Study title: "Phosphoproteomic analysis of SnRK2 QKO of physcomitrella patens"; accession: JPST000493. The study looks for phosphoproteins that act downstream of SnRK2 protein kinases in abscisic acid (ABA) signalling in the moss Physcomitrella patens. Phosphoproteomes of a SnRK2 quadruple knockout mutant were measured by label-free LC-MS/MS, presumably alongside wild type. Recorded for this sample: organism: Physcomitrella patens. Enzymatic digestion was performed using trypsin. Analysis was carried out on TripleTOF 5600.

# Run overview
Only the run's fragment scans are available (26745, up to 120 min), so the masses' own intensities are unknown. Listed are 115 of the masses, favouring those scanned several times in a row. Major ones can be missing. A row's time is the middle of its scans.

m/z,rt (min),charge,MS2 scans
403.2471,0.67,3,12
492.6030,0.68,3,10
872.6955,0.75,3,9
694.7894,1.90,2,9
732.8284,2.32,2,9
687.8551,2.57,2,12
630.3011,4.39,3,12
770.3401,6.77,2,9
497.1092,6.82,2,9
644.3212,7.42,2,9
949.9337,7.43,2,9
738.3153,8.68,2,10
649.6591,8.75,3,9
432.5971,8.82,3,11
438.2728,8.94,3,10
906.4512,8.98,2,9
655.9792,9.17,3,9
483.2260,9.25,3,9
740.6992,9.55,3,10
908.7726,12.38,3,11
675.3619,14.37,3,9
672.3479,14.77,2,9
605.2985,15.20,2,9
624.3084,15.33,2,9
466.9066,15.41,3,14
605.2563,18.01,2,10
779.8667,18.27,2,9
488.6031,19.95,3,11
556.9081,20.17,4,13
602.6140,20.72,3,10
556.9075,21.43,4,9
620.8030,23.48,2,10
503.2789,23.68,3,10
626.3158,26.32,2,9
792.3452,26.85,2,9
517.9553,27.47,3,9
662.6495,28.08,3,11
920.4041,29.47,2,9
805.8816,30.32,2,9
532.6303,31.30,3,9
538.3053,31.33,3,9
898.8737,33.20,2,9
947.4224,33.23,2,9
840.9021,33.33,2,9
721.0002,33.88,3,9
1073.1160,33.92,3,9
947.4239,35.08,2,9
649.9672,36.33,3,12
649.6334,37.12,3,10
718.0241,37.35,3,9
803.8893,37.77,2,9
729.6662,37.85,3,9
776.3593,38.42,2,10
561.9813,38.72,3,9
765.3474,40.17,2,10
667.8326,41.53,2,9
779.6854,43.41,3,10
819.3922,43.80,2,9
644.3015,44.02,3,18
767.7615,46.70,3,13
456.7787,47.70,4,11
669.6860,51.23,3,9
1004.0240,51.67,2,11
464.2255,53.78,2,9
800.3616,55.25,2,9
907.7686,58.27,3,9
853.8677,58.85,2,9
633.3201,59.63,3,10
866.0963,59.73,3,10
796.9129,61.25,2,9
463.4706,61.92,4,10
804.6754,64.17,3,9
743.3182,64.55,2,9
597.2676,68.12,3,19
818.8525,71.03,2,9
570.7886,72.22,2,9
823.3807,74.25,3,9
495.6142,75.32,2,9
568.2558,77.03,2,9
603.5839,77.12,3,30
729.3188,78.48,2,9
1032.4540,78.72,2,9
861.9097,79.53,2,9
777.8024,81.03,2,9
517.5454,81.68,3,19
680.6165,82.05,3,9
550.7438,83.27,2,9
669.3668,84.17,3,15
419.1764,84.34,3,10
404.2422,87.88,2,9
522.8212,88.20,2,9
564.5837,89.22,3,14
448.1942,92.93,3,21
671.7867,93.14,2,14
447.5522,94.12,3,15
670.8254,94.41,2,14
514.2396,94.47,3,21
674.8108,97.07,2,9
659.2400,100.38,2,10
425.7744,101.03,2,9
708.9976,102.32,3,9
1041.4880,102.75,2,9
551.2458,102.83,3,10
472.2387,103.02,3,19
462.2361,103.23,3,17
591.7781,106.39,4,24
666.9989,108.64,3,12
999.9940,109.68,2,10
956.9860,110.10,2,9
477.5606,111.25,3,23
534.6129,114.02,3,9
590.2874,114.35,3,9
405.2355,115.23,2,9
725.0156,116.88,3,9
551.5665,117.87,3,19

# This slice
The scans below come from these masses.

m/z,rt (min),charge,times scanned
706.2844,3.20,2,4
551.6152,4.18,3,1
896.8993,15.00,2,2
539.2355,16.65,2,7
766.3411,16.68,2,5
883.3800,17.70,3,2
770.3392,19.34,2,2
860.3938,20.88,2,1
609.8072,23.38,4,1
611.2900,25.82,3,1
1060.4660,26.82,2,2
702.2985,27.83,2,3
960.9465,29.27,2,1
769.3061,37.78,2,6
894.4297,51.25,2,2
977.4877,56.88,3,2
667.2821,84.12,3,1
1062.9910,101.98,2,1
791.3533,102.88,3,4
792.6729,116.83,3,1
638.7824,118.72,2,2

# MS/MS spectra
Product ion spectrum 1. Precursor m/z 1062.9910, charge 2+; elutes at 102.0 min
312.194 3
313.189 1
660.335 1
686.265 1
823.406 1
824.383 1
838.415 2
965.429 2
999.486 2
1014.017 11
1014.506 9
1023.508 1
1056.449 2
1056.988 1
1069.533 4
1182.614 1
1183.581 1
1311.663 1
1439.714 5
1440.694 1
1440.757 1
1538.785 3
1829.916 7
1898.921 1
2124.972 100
Best hit: GAS(+79.97)PGHVQELFVYEINER
ID confidence: 99%
Other possibilities: none found
Peak labels: 660.34 = y5; 686.27 = b7; 1056.45 = b10; 1069.53 = y8; 1182.61 = y9; 1311.66 = y10; 1439.71 = y11; 1538.79 = y12; 1829.92 = y15; 1898.92 = y16-H3PO4; 2124.97 = precursor

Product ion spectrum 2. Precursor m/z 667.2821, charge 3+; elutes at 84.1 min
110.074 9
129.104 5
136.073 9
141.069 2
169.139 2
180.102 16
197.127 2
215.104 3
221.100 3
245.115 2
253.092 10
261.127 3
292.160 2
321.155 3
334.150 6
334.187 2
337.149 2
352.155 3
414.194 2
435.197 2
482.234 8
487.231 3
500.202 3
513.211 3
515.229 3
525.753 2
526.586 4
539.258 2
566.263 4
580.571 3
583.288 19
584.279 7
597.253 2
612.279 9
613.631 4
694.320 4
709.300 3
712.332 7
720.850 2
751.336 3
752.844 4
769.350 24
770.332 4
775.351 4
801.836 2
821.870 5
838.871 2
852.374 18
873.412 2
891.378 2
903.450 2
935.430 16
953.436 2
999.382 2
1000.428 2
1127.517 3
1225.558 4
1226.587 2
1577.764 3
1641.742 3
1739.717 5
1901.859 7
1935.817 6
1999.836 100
Best hit: LM(+15.99)HDVYKM(+15.99)T(+79.97)GETGSYR
ID confidence: 99%
Other possibilities: none found
Peak labels: 110.07 = imm H; 136.07 = imm Y; 197.13 = b2-CH4SO; 261.13 = b2; 321.16 = y2-NH3; 334.19 = b3-CH4SO; 482.23 = y4; 513.21 = b4; 515.23 = HDVY internal; 566.26 = y5-NH3; 583.29 = y5; 612.28 = b5; 694.32 = y6-H2O; 712.33 = y6; 751.34 = y7-H2O; 752.84 = y13-H3PO4++; 769.35 = y7; 775.35 = b6; 801.84 = y13++; 852.37 = y8-H3PO4; 903.45 = b7; 1000.43 = precursor++; 1127.52 = y10-H3PO4; 1641.74 = y14-H3PO4; 1739.72 = y14; 1999.84 = precursor

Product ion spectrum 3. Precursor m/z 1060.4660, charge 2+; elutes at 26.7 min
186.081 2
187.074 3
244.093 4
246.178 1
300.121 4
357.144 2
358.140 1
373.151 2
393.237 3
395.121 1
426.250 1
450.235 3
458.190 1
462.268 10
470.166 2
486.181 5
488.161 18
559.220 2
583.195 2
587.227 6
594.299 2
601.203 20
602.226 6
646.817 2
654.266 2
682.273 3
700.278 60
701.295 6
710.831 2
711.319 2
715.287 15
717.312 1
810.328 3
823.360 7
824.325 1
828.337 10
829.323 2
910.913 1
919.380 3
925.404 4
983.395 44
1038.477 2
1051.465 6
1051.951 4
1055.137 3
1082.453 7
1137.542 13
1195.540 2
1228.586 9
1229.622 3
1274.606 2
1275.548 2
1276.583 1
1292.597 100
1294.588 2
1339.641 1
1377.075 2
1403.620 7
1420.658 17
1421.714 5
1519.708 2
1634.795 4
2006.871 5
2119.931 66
Best hit: (+42.01)-AGEGEDVQPLVC(+57.02)DNGSGM(+15.99)VK
ID confidence: 99%
Other possibilities: none found
Peak labels: 244.09 = GEG internal; 246.18 = y2; 300.12 = b3; 357.14 = b4; 450.24 = y4; 458.19 = a5; 486.18 = b5; 583.20 = b6-H2O; 594.30 = y6; 601.20 = b6; 682.27 = b7-H2O; 700.28 = b7; 710.83 = y13++; 810.33 = b8-H2O; 823.36 = y8; 828.34 = b8; 910.91 = y17++; 925.40 = b9; 983.40 = y9; 1038.48 = b10; 1051.47 = precursor-H2O++; 1051.95 = precursor-NH3++; 1082.45 = y10; 1137.54 = b11; 1195.54 = y11; 1274.61 = y12-H2O; 1275.55 = y12-NH3; 1292.60 = y12; 1403.62 = y13-NH3; 1420.66 = y13; 1519.71 = y14; 2006.87 = y19; 2119.93 = precursor

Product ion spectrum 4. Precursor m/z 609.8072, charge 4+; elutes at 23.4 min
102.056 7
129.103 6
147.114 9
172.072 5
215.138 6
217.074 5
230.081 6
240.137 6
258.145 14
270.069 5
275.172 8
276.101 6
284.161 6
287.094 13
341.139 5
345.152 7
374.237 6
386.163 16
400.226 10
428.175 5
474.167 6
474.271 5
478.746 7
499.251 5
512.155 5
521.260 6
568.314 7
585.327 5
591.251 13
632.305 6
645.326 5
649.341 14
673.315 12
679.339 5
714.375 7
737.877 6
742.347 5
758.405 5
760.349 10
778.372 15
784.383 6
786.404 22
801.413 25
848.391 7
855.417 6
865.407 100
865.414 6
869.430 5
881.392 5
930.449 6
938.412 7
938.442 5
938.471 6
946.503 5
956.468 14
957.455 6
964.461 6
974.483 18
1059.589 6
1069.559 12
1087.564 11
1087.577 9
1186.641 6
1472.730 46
Best hit: RKDGSELSTIVGNDVSEQM(+15.99)VQK
ID confidence: 99%
Other possibilities: none found
Peak labels: 129.10 = y1-H2O; 147.11 = y1; 172.07 = GN internal; 215.14 = TI internal; 258.15 = y2-NH3; 275.17 = y2; 276.10 = QM(+15.99) internal; 374.24 = y3; 386.16 = VGND internal; 400.23 = b3; 478.75 = b9-H2O++; 632.31 = y5-NH3; 645.33 = a6; 649.34 = y5; 673.32 = b6; 714.38 = y6-CH4SO; 778.37 = y6; 786.40 = b7; 848.39 = y7-NH3; 855.42 = b8-H2O; 865.41 = y7; 938.44 = y17-NH3++; 956.47 = b9-H2O; 957.46 = b9-NH3; 964.46 = y8; 974.48 = b9; 1069.56 = b10-H2O; 1087.58 = b10; 1186.64 = b11; 1472.73 = b14

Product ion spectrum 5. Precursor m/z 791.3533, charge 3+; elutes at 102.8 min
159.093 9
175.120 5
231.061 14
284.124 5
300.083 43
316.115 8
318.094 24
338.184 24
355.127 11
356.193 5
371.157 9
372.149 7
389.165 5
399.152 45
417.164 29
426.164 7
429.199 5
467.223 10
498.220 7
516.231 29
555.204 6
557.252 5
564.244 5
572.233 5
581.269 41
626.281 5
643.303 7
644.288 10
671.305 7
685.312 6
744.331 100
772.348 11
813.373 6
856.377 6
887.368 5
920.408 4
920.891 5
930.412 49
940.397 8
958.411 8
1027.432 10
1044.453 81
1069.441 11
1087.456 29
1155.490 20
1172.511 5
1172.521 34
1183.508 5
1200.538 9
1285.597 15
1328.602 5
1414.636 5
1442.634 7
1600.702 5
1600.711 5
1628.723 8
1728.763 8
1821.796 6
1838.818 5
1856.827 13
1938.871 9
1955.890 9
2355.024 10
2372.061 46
Best hit: DDSVVQQDAELQNWYNEYR
ID confidence: 99%
Other possibilities: none found
Peak labels: 159.09 = imm W; 175.12 = y1; 231.06 = b2; 300.08 = b3-H2O; 316.12 = DAE internal; 318.09 = b3; 338.18 = y2; 356.19 = VQQ internal; 372.15 = QQD internal; 389.17 = a4; 399.15 = b4-H2O; 417.16 = b4; 429.20 = DAEL internal; 467.22 = y3; 498.22 = b5-H2O; 516.23 = b5; 564.24 = y4-NH3; 581.27 = y4; 626.28 = b6-H2O; 643.30 = y9++; 644.29 = b6; 744.33 = y5; 772.35 = b7; 856.38 = y13-NH3++; 887.37 = b8; 920.41 = y14-NH3++; 930.41 = y6; 940.40 = b9-H2O; 958.41 = b9; 1027.43 = y7-NH3; 1044.45 = y7; 1069.44 = b10-H2O; 1087.46 = b10; 1155.49 = y8-NH3; 1172.51 = y8; 1183.51 = b11-NH3; 1200.54 = b11; 1285.60 = y9; 1328.60 = b12; 1414.64 = y10; 1442.63 = b13; 1600.70 = y12; 1628.72 = b14; 1728.76 = y13; 1838.82 = y14-H2O; 1856.83 = y14; 1938.87 = y15-NH3; 1955.89 = y15

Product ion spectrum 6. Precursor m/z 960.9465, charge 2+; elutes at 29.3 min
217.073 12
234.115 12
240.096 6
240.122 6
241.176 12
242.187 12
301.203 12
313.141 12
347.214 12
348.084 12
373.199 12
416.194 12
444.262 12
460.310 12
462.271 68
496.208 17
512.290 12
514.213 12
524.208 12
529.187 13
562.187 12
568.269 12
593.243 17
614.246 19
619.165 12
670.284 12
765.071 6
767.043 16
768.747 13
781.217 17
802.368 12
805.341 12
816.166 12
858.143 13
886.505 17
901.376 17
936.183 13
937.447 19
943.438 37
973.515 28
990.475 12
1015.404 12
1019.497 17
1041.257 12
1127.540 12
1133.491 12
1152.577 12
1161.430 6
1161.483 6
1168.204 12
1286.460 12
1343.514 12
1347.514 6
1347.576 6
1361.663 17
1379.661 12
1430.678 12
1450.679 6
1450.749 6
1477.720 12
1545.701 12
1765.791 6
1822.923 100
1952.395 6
Best hit: RFS(+79.97)AGAYDSPSQNISIK
ID confidence: 80%
Other possibilities: other, 20%
Peak labels: 373.20 = b3-H3PO4; 460.31 = y4; 524.21 = b4-H2O; 670.28 = b6; 886.51 = y8; 973.52 = y9; 1347.51 = b12; 1361.66 = y13-H2O; 1379.66 = y13; 1450.68 = y14

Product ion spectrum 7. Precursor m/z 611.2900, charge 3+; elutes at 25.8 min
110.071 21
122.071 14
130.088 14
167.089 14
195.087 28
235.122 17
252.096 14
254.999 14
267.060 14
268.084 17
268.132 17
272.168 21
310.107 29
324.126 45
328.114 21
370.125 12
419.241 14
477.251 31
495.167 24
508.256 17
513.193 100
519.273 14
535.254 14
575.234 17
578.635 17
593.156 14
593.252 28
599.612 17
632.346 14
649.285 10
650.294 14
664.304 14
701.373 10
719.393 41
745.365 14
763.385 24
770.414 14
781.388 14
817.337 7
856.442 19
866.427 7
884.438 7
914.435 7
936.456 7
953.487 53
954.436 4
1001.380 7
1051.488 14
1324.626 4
Best hit: GHEALSSVPHSLS(+79.97)FQR
ID confidence: 98%
Other possibilities: none found
Peak labels: 110.07 = imm H; 195.09 = b2; 235.12 = PH internal; 324.13 = b3; 477.25 = y8-H3PO4++; 508.26 = b5; 519.27 = y4-H3PO4; 578.64 = precursor-H3PO4+++; 632.35 = y5-H3PO4; 664.30 = b7-H2O; 719.39 = y6-H3PO4; 763.39 = b8-H2O; 770.41 = y14-H3PO4++; 781.39 = b8; 856.44 = y7-H3PO4; 953.49 = y8-H3PO4; 954.44 = y7; 1051.49 = y8; 1324.63 = y11

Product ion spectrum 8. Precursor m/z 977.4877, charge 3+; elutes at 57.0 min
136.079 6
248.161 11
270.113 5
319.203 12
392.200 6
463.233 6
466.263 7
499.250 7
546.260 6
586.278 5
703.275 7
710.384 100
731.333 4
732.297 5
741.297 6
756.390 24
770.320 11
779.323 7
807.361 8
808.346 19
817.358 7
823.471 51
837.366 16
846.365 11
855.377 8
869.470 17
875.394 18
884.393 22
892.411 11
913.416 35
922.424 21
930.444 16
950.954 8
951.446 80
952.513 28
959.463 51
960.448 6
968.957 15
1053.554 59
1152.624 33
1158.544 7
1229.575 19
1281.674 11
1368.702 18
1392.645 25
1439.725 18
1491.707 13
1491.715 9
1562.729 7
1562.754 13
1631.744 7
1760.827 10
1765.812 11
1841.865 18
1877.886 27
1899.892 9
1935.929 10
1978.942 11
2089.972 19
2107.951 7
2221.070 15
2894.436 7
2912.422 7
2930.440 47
Best hit: ALQGESGIIEC(+57.02)AYVASEVTELPFFATK
ID confidence: 99%
Other possibilities: none found
Peak labels: 248.16 = y2; 319.20 = y3; 463.23 = PFFA internal; 466.26 = y4; 499.25 = b5; 586.28 = b6; 710.38 = y6; 756.39 = b8; 823.47 = y7; 869.47 = b9; 952.51 = y8; 1053.55 = y9; 1152.62 = y10; 1158.54 = b11; 1229.58 = b12; 1281.67 = y11; 1368.70 = y12; 1392.65 = b13; 1439.73 = y13; 1491.72 = b14; 1562.75 = b15; 1631.74 = b16-H2O; 1760.83 = b17-H2O; 1877.89 = b18; 1978.94 = b19; 2089.97 = b20-H2O; 2107.95 = b20; 2221.07 = b21; 2930.44 = precursor

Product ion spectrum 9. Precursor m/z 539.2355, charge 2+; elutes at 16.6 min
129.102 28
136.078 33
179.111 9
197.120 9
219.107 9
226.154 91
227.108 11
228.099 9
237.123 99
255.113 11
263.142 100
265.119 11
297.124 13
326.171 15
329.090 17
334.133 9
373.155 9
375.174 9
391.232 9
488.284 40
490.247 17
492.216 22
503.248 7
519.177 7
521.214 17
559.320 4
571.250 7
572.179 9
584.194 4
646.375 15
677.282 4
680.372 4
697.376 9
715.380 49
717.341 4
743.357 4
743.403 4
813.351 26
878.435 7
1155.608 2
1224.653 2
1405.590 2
Best hit: TYS(+79.97)SAPKPF
ID confidence: 80%
Other possibilities: TYSS(+79.97)APKPF, 15%
Localization is not certain.
Peak labels (best match): 136.08 = imm Y; 226.15 = PK internal; 237.12 = a2; 263.14 = y2; 265.12 = b2; 334.13 = b3-H3PO4; 391.23 = y3; 488.28 = y4; 490.25 = precursor-H3PO4++; 559.32 = y5; 572.18 = b5-H2O; 715.38 = y7-H3PO4; 813.35 = y7; 878.44 = y8-H3PO4

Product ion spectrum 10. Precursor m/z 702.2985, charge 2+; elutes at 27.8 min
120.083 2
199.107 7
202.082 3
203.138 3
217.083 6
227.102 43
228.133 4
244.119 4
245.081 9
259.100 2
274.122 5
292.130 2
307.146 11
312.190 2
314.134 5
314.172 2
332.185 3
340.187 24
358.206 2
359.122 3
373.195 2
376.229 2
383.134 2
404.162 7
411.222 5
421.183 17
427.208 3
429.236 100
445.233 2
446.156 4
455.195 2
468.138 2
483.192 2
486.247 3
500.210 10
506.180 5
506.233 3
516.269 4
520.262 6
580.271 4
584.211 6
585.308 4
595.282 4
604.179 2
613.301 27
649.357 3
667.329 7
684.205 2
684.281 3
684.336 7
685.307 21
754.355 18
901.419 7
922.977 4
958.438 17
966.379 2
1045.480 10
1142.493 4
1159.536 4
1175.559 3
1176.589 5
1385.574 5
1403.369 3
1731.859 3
Best hit: DENSGFSFVNC(+57.02)K
ID confidence: 99%
Other possibilities: none found
Peak labels: 120.08 = imm F; 217.08 = a2; 245.08 = b2; 274.12 = SGF-H2O internal; 292.13 = SGF internal; 307.15 = y2; 359.12 = b3; 404.16 = y3-NH3; 421.18 = y3; 446.16 = b4; 520.26 = y4; 580.27 = y10++; 667.33 = y5; 754.36 = y6; 901.42 = y7; 958.44 = y8; 966.38 = b9-NH3; 1045.48 = y9; 1142.49 = y10-NH3; 1159.54 = y10

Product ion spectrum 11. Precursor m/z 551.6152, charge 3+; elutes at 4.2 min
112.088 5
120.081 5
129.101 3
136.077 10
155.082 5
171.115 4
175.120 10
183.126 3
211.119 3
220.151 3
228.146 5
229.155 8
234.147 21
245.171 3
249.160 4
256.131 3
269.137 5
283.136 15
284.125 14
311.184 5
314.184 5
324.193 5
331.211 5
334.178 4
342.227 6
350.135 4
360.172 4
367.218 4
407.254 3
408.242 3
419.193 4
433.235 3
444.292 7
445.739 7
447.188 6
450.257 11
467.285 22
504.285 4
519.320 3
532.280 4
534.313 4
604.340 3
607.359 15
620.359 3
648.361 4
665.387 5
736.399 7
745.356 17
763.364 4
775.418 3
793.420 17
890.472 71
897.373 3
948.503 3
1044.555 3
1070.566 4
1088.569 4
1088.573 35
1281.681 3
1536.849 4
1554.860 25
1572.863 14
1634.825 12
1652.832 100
Best hit: RART(+79.97)PTPGEYLGVR
ID confidence: 99%
Other possibilities: none found
Peak labels: 112.09 = imm R-NH3; 136.08 = imm Y; 155.08 = PG internal; 175.12 = y1; 211.12 = b2-NH3; 228.15 = b2; 234.15 = b4-H3PO4++; 256.13 = TPG internal; 283.14 = b4++; 284.13 = PGE internal; 314.18 = y3-NH3; 331.21 = y3; 334.18 = YLG internal; 350.14 = GEY internal; 367.22 = b3-NH3; 444.29 = y4; 445.74 = y8++; 447.19 = PGEY internal; 467.29 = b4-H3PO4; 607.36 = y5; 665.39 = b6-H3PO4; 736.40 = y6; 745.36 = b6-H2O; 763.36 = b6; 775.42 = y7-H2O; 793.42 = y7; 890.47 = y8; 948.50 = b9-H3PO4; 1070.57 = y10-H2O; 1088.57 = y10; 1281.68 = b12-H3PO4; 1652.83 = precursor

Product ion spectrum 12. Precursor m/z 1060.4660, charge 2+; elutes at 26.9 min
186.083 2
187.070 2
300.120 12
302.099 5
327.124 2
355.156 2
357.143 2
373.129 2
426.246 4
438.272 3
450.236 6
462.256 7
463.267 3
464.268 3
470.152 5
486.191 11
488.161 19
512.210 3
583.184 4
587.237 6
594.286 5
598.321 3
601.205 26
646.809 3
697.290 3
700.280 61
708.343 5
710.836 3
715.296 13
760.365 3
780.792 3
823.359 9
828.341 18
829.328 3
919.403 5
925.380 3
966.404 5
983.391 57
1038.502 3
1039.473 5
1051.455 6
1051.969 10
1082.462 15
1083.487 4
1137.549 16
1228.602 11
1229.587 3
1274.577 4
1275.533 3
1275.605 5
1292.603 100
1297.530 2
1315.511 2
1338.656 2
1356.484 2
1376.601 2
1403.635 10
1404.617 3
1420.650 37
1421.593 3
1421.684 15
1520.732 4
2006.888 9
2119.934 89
The same precursor as scan 3 and at about the same time. Recurring here: scan 3's y6, y8, y9, y10, y12, y13, y13++ and y19.
Best hit: (+42.01)-AGEGEDVQPLVC(+57.02)DNGSGM(+15.99)VK
ID confidence: 99%
Other possibilities: none found
Peak labels: 187.07 = GE internal; 300.12 = b3; 302.10 = GED internal; 357.14 = b4; 438.27 = VQPL internal; 450.24 = y4; 486.19 = b5; 594.29 = y6; 601.21 = b6; 646.81 = y12++; 700.28 = b7; 708.34 = y7; 710.84 = y13++; 760.37 = y14++; 823.36 = y8; 828.34 = b8; 919.40 = y9-CH4SO; 925.38 = b9; 983.39 = y9; 1051.46 = precursor-H2O++; 1051.97 = precursor-NH3++; 1082.46 = y10; 1137.55 = b11; 1228.60 = y12-CH4SO; 1274.58 = y12-H2O; 1292.60 = y12; 1403.64 = y13-NH3; 1420.65 = y13; 2006.89 = y19; 2119.93 = precursor

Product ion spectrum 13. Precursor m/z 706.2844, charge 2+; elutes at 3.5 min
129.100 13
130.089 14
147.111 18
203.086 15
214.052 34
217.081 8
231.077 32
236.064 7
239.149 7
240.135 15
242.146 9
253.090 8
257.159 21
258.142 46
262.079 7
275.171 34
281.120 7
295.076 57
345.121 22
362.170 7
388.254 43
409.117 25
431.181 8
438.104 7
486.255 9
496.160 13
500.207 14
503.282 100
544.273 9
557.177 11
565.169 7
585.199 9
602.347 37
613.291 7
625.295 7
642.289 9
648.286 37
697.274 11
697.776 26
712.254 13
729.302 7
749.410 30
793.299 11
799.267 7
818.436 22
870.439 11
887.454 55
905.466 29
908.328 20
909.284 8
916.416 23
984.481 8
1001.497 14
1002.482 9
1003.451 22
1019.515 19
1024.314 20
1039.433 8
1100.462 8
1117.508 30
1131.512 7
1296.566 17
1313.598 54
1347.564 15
Best hit: FENYGDS(+79.97)MLQK
ID confidence: 25%
Other possibilities: other, 75%
Peak labels: 147.11 = y1; 257.16 = y2-H2O; 258.14 = y2-NH3; 275.17 = y2; 388.25 = y3; 697.27 = precursor-H2O++; 697.78 = precursor-NH3++; 1024.31 = b8; 1039.43 = b9-H3PO4

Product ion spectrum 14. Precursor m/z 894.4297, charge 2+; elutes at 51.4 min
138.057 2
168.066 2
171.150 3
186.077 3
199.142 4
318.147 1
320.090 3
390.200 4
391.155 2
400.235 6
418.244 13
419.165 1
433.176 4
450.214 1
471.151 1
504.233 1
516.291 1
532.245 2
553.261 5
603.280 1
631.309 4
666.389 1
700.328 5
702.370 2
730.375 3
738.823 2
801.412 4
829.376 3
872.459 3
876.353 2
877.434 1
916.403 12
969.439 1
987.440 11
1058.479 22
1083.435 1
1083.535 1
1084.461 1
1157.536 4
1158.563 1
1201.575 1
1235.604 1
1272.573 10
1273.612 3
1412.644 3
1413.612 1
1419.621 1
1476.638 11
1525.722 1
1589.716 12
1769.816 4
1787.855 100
Best hit: VVIGM(+15.99)DVAASEFYNEK
ID confidence: 99%
Other possibilities: none found
Peak labels: 171.15 = a2; 199.14 = b2; 318.15 = IGM(+15.99) internal; 320.09 = GM(+15.99)D internal; 390.20 = y3; 433.18 = IGM(+15.99)D internal; 516.29 = b5; 553.26 = y4; 631.31 = b6; 700.33 = y5; 730.38 = b7; 738.82 = y13++; 801.41 = b8; 829.38 = y6; 872.46 = b9; 916.40 = y7; 969.44 = y8-H2O; 987.44 = y8; 1058.48 = y9; 1157.54 = y10; 1235.60 = b12; 1272.57 = y11; 1419.62 = y12; 1476.64 = y13; 1525.72 = y14-CH4SO; 1589.72 = y14; 1787.86 = precursor

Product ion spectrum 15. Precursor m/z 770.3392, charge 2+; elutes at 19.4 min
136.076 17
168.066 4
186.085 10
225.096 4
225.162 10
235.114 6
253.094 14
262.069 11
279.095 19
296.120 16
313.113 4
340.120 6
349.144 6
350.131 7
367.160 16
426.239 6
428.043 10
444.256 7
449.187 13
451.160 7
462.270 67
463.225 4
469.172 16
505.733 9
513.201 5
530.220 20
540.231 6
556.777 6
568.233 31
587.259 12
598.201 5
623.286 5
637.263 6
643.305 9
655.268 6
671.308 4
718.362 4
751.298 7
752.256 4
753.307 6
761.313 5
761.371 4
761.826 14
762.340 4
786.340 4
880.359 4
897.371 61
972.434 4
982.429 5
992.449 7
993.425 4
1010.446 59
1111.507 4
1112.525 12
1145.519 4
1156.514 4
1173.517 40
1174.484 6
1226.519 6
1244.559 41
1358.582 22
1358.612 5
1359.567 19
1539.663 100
Best hit: DHSEVSNQLYANY
ID confidence: 99%
Other possibilities: none found
Peak labels: 136.08 = imm Y; 225.10 = a2; 253.09 = b2; 279.10 = y2-NH3; 296.12 = y2; 340.12 = b3; 350.13 = y3-NH3; 367.16 = y3; 449.19 = b8++; 451.16 = b4-H2O; 469.17 = b4; 505.73 = b9++; 513.20 = y4-NH3; 530.22 = y4; 568.23 = b5; 587.26 = b10++; 637.26 = b6-H2O; 643.31 = y5; 655.27 = b6; 751.30 = b7-H2O; 761.83 = precursor-NH3++; 880.36 = b8-NH3; 897.37 = b8; 972.43 = y8; 992.45 = b9-H2O; 993.43 = b9-NH3; 1010.45 = b9; 1145.52 = a10; 1173.52 = b10; 1226.52 = b11-H2O; 1244.56 = b11; 1358.61 = b12; 1539.66 = precursor

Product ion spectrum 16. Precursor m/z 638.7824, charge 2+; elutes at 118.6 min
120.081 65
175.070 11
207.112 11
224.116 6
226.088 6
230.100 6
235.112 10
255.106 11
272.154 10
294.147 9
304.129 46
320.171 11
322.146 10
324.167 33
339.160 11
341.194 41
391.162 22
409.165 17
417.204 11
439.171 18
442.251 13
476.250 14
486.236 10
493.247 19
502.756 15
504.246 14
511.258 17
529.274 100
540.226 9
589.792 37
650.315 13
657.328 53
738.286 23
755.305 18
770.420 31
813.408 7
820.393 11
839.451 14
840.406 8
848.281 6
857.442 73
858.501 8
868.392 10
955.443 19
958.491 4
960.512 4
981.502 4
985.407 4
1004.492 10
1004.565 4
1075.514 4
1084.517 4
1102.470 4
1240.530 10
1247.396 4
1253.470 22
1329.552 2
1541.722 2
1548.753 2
Best hit: SSFSLQSTPS(+79.97)R
ID confidence: 98%
Other possibilities: none found
Peak labels: 120.08 = imm F; 175.07 = b2; 294.15 = a3; 304.13 = b3-H2O; 322.15 = b3; 341.19 = y3-H3PO4; 391.16 = b4-H2O; 409.17 = b4; 439.17 = y3; 476.25 = FSLQ internal; 502.76 = y9-H3PO4++; 504.25 = b5-H2O; 529.27 = y5-H3PO4; 540.23 = y4; 589.79 = precursor-H3PO4++; 650.32 = b6; 657.33 = y6-H3PO4; 738.29 = y6-NH3; 755.31 = y6; 770.42 = y7-H3PO4; 820.39 = b8-H2O; 857.44 = y8-H3PO4; 868.39 = y7; 955.44 = y8

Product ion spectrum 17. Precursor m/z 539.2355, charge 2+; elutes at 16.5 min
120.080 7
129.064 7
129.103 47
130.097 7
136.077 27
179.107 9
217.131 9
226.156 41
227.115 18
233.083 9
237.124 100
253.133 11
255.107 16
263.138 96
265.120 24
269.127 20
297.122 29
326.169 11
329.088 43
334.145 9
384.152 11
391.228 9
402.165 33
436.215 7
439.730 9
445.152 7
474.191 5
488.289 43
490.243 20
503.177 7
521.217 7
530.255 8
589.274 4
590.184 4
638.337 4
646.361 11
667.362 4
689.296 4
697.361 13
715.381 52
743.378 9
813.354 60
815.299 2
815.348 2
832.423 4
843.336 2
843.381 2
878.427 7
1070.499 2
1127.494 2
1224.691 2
Best hit: TYS(+79.97)SAPKPF
ID confidence: 98%
Other possibilities: none found
Peak labels: 120.08 = imm F; 136.08 = imm Y; 226.16 = PK internal; 237.12 = a2; 263.14 = y2; 265.12 = b2; 334.15 = b3-H3PO4; 391.23 = y3; 439.73 = y8-H3PO4++; 488.29 = y4; 490.24 = precursor-H3PO4++; 590.18 = b5; 646.36 = y6; 715.38 = y7-H3PO4; 813.35 = y7; 815.35 = b7; 878.43 = y8-H3PO4

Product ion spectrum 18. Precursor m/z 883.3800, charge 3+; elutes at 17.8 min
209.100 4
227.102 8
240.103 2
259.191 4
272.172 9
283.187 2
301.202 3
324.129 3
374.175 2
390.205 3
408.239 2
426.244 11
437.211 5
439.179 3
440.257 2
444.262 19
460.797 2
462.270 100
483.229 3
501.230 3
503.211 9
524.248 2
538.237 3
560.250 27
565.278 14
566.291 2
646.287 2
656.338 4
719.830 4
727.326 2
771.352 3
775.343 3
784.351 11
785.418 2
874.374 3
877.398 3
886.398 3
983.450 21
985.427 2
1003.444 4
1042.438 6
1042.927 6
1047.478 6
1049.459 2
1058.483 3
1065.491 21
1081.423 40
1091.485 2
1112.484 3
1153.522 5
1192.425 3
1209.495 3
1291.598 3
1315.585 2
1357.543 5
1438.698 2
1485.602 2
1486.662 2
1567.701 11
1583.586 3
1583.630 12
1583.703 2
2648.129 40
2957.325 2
Best hit: AHDLQPSTSQPEFEPDDSEVS(+79.97)PR
ID confidence: 99%
Other possibilities: none found
Peak labels: 209.10 = b2; 272.17 = y2; 324.13 = b3; 437.21 = b4; 440.26 = y4-H3PO4; 501.23 = PSTSQ internal; 503.21 = PEFE internal; 524.25 = b10-H2O++; 538.24 = y4; 565.28 = b5; 646.29 = b12++; 656.34 = y6-H3PO4; 719.83 = b13++; 771.35 = y7-H3PO4; 775.34 = b14-H2O++; 784.35 = b14++; 886.40 = y8-H3PO4; 983.45 = y9-H3PO4; 1042.44 = y18++; 1047.48 = b10-H2O; 1065.49 = b10; 1081.42 = y9; 1112.48 = y10-H3PO4; 1291.60 = b12; 1357.54 = y11; 1567.70 = b14; 1583.63 = y13

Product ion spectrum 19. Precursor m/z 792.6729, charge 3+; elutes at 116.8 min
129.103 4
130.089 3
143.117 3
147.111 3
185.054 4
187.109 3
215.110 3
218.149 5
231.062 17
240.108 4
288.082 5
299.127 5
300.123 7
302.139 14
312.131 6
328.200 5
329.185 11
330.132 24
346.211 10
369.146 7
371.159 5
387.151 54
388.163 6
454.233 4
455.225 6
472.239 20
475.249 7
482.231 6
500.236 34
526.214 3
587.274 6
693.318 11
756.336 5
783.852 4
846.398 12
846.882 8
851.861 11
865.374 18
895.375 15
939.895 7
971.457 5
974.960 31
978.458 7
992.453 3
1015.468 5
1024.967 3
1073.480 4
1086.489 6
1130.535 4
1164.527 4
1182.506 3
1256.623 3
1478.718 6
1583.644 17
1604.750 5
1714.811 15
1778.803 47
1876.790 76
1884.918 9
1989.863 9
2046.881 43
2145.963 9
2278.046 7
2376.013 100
Best hit: DDVGISSGS(+79.97)GTRGELGDM(+15.99)AEQAK
ID confidence: 75%
Other possibilities: DDVGISSGSGT(+79.97)RGELGDM(+15.99)AEQAK, 15%
Localization is not certain.
Peak labels (best match): 129.10 = y1-H2O; 130.09 = y1-NH3; 147.11 = y1; 218.15 = y2; 231.06 = b2; 302.14 = a3; 328.20 = y3-H2O; 329.19 = y3-NH3; 330.13 = b3; 346.21 = y3; 369.15 = b4-H2O; 387.15 = b4; 472.24 = a5; 475.25 = y4; 482.23 = b5-H2O; 500.24 = b5; 587.27 = b6; 693.32 = y6; 756.34 = b15++; 846.40 = y17-H3PO4++; 851.86 = y16++; 865.37 = y8; 895.38 = y17++; 974.96 = y20-H3PO4++; 978.46 = y9; 1073.48 = y21++; 1164.53 = y11; 1256.62 = y12-CH4SO; 1478.72 = y14; 1604.75 = y16-H3PO4; 1778.80 = y18-H3PO4; 1876.79 = y18; 1989.86 = y19; 2046.88 = y20; 2145.96 = y21; 2376.01 = precursor

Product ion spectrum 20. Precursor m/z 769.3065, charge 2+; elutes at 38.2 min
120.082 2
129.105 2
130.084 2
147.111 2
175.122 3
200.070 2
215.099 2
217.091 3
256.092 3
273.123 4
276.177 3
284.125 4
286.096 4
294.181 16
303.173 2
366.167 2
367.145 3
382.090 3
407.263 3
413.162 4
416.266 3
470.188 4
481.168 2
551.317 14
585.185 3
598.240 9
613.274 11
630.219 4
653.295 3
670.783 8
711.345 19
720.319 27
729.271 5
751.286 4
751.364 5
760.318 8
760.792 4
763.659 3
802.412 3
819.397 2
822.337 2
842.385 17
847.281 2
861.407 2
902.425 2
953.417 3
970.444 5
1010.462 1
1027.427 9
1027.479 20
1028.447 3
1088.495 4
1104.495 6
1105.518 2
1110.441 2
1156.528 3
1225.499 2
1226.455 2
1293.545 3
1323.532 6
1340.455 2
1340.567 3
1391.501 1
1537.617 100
Best hit: VDS(+79.97)EGQMC(+57.02)GSIFK
ID confidence: 99%
Other possibilities: none found
Peak labels: 120.08 = imm F; 130.08 = y1-NH3; 147.11 = y1; 215.10 = b2; 284.13 = b3-H3PO4; 294.18 = y2; 407.26 = y3; 413.16 = b4-H3PO4; 470.19 = b5-H3PO4; 551.32 = y5; 598.24 = b6-H3PO4; 613.27 = y11-H3PO4++; 670.78 = y12-H3PO4++; 711.35 = y6; 720.32 = precursor-H3PO4++; 760.79 = precursor-NH3++; 842.39 = y7; 953.42 = y8-NH3; 970.44 = y8; 1010.46 = y9-NH3; 1027.48 = y9; 1156.53 = y10; 1293.55 = b12-H3PO4; 1323.53 = y11; 1340.57 = y12-H3PO4; 1391.50 = b12

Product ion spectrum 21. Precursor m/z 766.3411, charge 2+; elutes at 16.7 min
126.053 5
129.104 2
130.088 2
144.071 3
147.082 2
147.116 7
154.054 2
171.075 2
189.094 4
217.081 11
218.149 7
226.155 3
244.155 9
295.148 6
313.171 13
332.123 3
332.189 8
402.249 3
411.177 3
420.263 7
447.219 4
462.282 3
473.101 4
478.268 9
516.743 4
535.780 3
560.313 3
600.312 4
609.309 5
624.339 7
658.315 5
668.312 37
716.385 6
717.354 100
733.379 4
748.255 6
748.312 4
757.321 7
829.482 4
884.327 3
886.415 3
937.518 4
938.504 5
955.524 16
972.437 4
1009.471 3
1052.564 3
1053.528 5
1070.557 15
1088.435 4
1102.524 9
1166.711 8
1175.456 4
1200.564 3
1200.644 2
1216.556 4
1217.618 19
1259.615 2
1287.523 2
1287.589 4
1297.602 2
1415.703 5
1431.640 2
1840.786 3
Best hit: SEFDGS(+79.97)LRLDNAK
ID confidence: 99%
Other possibilities: none found
Peak labels: 130.09 = y1-NH3; 217.08 = b2; 218.15 = y2; 332.19 = y3; 447.22 = y4; 478.27 = y9-H3PO4++; 535.78 = y10-H3PO4++; 560.31 = y5; 609.31 = y11-H3PO4++; 658.32 = y11++; 717.35 = precursor-H3PO4++; 829.48 = y7; 955.52 = y9-H3PO4; 1053.53 = y9; 1070.56 = y10-H3PO4; 1102.52 = b10-H3PO4; 1216.56 = b11-H3PO4; 1217.62 = y11-H3PO4; 1287.59 = b12-H3PO4; 1297.60 = y11-H2O

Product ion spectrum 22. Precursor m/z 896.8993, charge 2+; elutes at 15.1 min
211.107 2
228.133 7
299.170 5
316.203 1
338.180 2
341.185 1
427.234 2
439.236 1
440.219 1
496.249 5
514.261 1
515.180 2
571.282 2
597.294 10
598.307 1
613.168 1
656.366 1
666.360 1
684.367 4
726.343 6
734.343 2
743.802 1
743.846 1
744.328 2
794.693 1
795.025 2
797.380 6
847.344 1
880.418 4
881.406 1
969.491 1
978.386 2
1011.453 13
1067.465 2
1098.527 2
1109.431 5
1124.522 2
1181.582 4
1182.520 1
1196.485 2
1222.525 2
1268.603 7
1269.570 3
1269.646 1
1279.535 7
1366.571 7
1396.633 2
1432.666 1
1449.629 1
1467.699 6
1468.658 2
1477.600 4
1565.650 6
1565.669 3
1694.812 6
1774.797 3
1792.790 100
Best hit: VQAQSGIMT(+79.97)AETGTYR
ID confidence: 99%
Other possibilities: none found
Peak labels: 211.11 = b2-NH3; 228.13 = b2; 299.17 = b3; 338.18 = y2; 427.23 = b4; 439.24 = y3; 496.25 = y4; 514.26 = b5; 571.28 = b6; 597.29 = y5; 656.37 = a7; 666.36 = b7-H2O; 684.37 = b7; 726.34 = y6; 734.34 = y14-H3PO4++; 797.38 = y7; 880.42 = y8-H3PO4; 969.49 = b10-H3PO4; 978.39 = y8; 1011.45 = y9-H3PO4; 1067.47 = b10; 1098.53 = b11-H3PO4; 1109.43 = y9; 1124.52 = y10-H3PO4; 1181.58 = y11-H3PO4; 1196.49 = b11; 1222.53 = y10; 1268.60 = y12-H3PO4; 1279.54 = y11; 1366.57 = y12; 1396.63 = y13-H3PO4; 1467.70 = y14-H3PO4; 1477.60 = y13-NH3; 1565.67 = y14; 1792.79 = precursor

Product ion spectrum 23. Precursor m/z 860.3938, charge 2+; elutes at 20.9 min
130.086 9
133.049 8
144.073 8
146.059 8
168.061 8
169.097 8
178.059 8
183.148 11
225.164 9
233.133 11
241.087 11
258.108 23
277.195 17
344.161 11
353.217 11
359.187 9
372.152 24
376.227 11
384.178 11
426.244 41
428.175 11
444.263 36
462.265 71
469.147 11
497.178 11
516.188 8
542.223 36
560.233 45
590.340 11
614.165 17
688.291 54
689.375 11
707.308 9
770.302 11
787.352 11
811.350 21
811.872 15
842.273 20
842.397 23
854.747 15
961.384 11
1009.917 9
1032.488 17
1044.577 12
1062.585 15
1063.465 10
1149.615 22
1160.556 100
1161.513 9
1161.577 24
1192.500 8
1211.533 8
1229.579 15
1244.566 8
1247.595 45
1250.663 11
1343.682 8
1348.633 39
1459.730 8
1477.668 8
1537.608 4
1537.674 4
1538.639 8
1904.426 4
Best hit: GGQETSPYLVSSS(+79.97)SLK
ID confidence: 30%
Other possibilities: GGQETSPYLVSSSS(+79.97)LK, 25%; GGQETSPYLVSS(+79.97)SSLK, 25%; GGQETSPYLVS(+79.97)SSSLK, 10%
Localization is not certain.
Peak labels (best match): 130.09 = y1-NH3; 258.11 = QE internal; 372.15 = b4; 542.22 = b6-H2O; 560.23 = b6; 688.29 = y6; 689.38 = y7-H3PO4; 787.35 = y7; 1032.49 = b10; 1062.59 = y10-H3PO4; 1149.62 = y11-H3PO4; 1160.56 = y10; 1229.58 = y11-H2O; 1247.60 = y11; 1250.66 = y12-H3PO4; 1348.63 = y12; 1477.67 = y13

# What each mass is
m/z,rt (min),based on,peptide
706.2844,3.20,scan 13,FENYGDS(+79.97)MLQK (only a guess)
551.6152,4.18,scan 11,RART(+79.97)PTPGEYLGVR
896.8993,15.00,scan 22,VQAQSGIMT(+79.97)AETGTYR
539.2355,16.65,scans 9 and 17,TYS(+79.97)SAPKPF
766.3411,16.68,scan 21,SEFDGS(+79.97)LRLDNAK
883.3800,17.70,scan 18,AHDLQPSTSQPEFEPDDSEVS(+79.97)PR
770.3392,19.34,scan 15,DHSEVSNQLYANY
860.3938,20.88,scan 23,GGQETSPYLVSSS(+79.97)SLK (site uncertain)
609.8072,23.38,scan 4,RKDGSELSTIVGNDVSEQM(+15.99)VQK
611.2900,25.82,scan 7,GHEALSSVPHSLS(+79.97)FQR
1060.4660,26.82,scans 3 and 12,(+42.01)-AGEGEDVQPLVC(+57.02)DNGSGM(+15.99)VK
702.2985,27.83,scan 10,DENSGFSFVNC(+57.02)K
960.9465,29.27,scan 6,RFS(+79.97)AGAYDSPSQNISIK (uncertain)
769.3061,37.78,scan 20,VDS(+79.97)EGQMC(+57.02)GSIFK
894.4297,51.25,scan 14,VVIGM(+15.99)DVAASEFYNEK
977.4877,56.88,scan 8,ALQGESGIIEC(+57.02)AYVASEVTELPFFATK
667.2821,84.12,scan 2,LM(+15.99)HDVYKM(+15.99)T(+79.97)GETGSYR
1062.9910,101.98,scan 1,GAS(+79.97)PGHVQELFVYEINER
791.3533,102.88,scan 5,DDSVVQQDAELQNWYNEYR
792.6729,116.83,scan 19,DDVGISSGS(+79.97)GTRGELGDM(+15.99)AEQAK (site uncertain)
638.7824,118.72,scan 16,SSFSLQSTPS(+79.97)R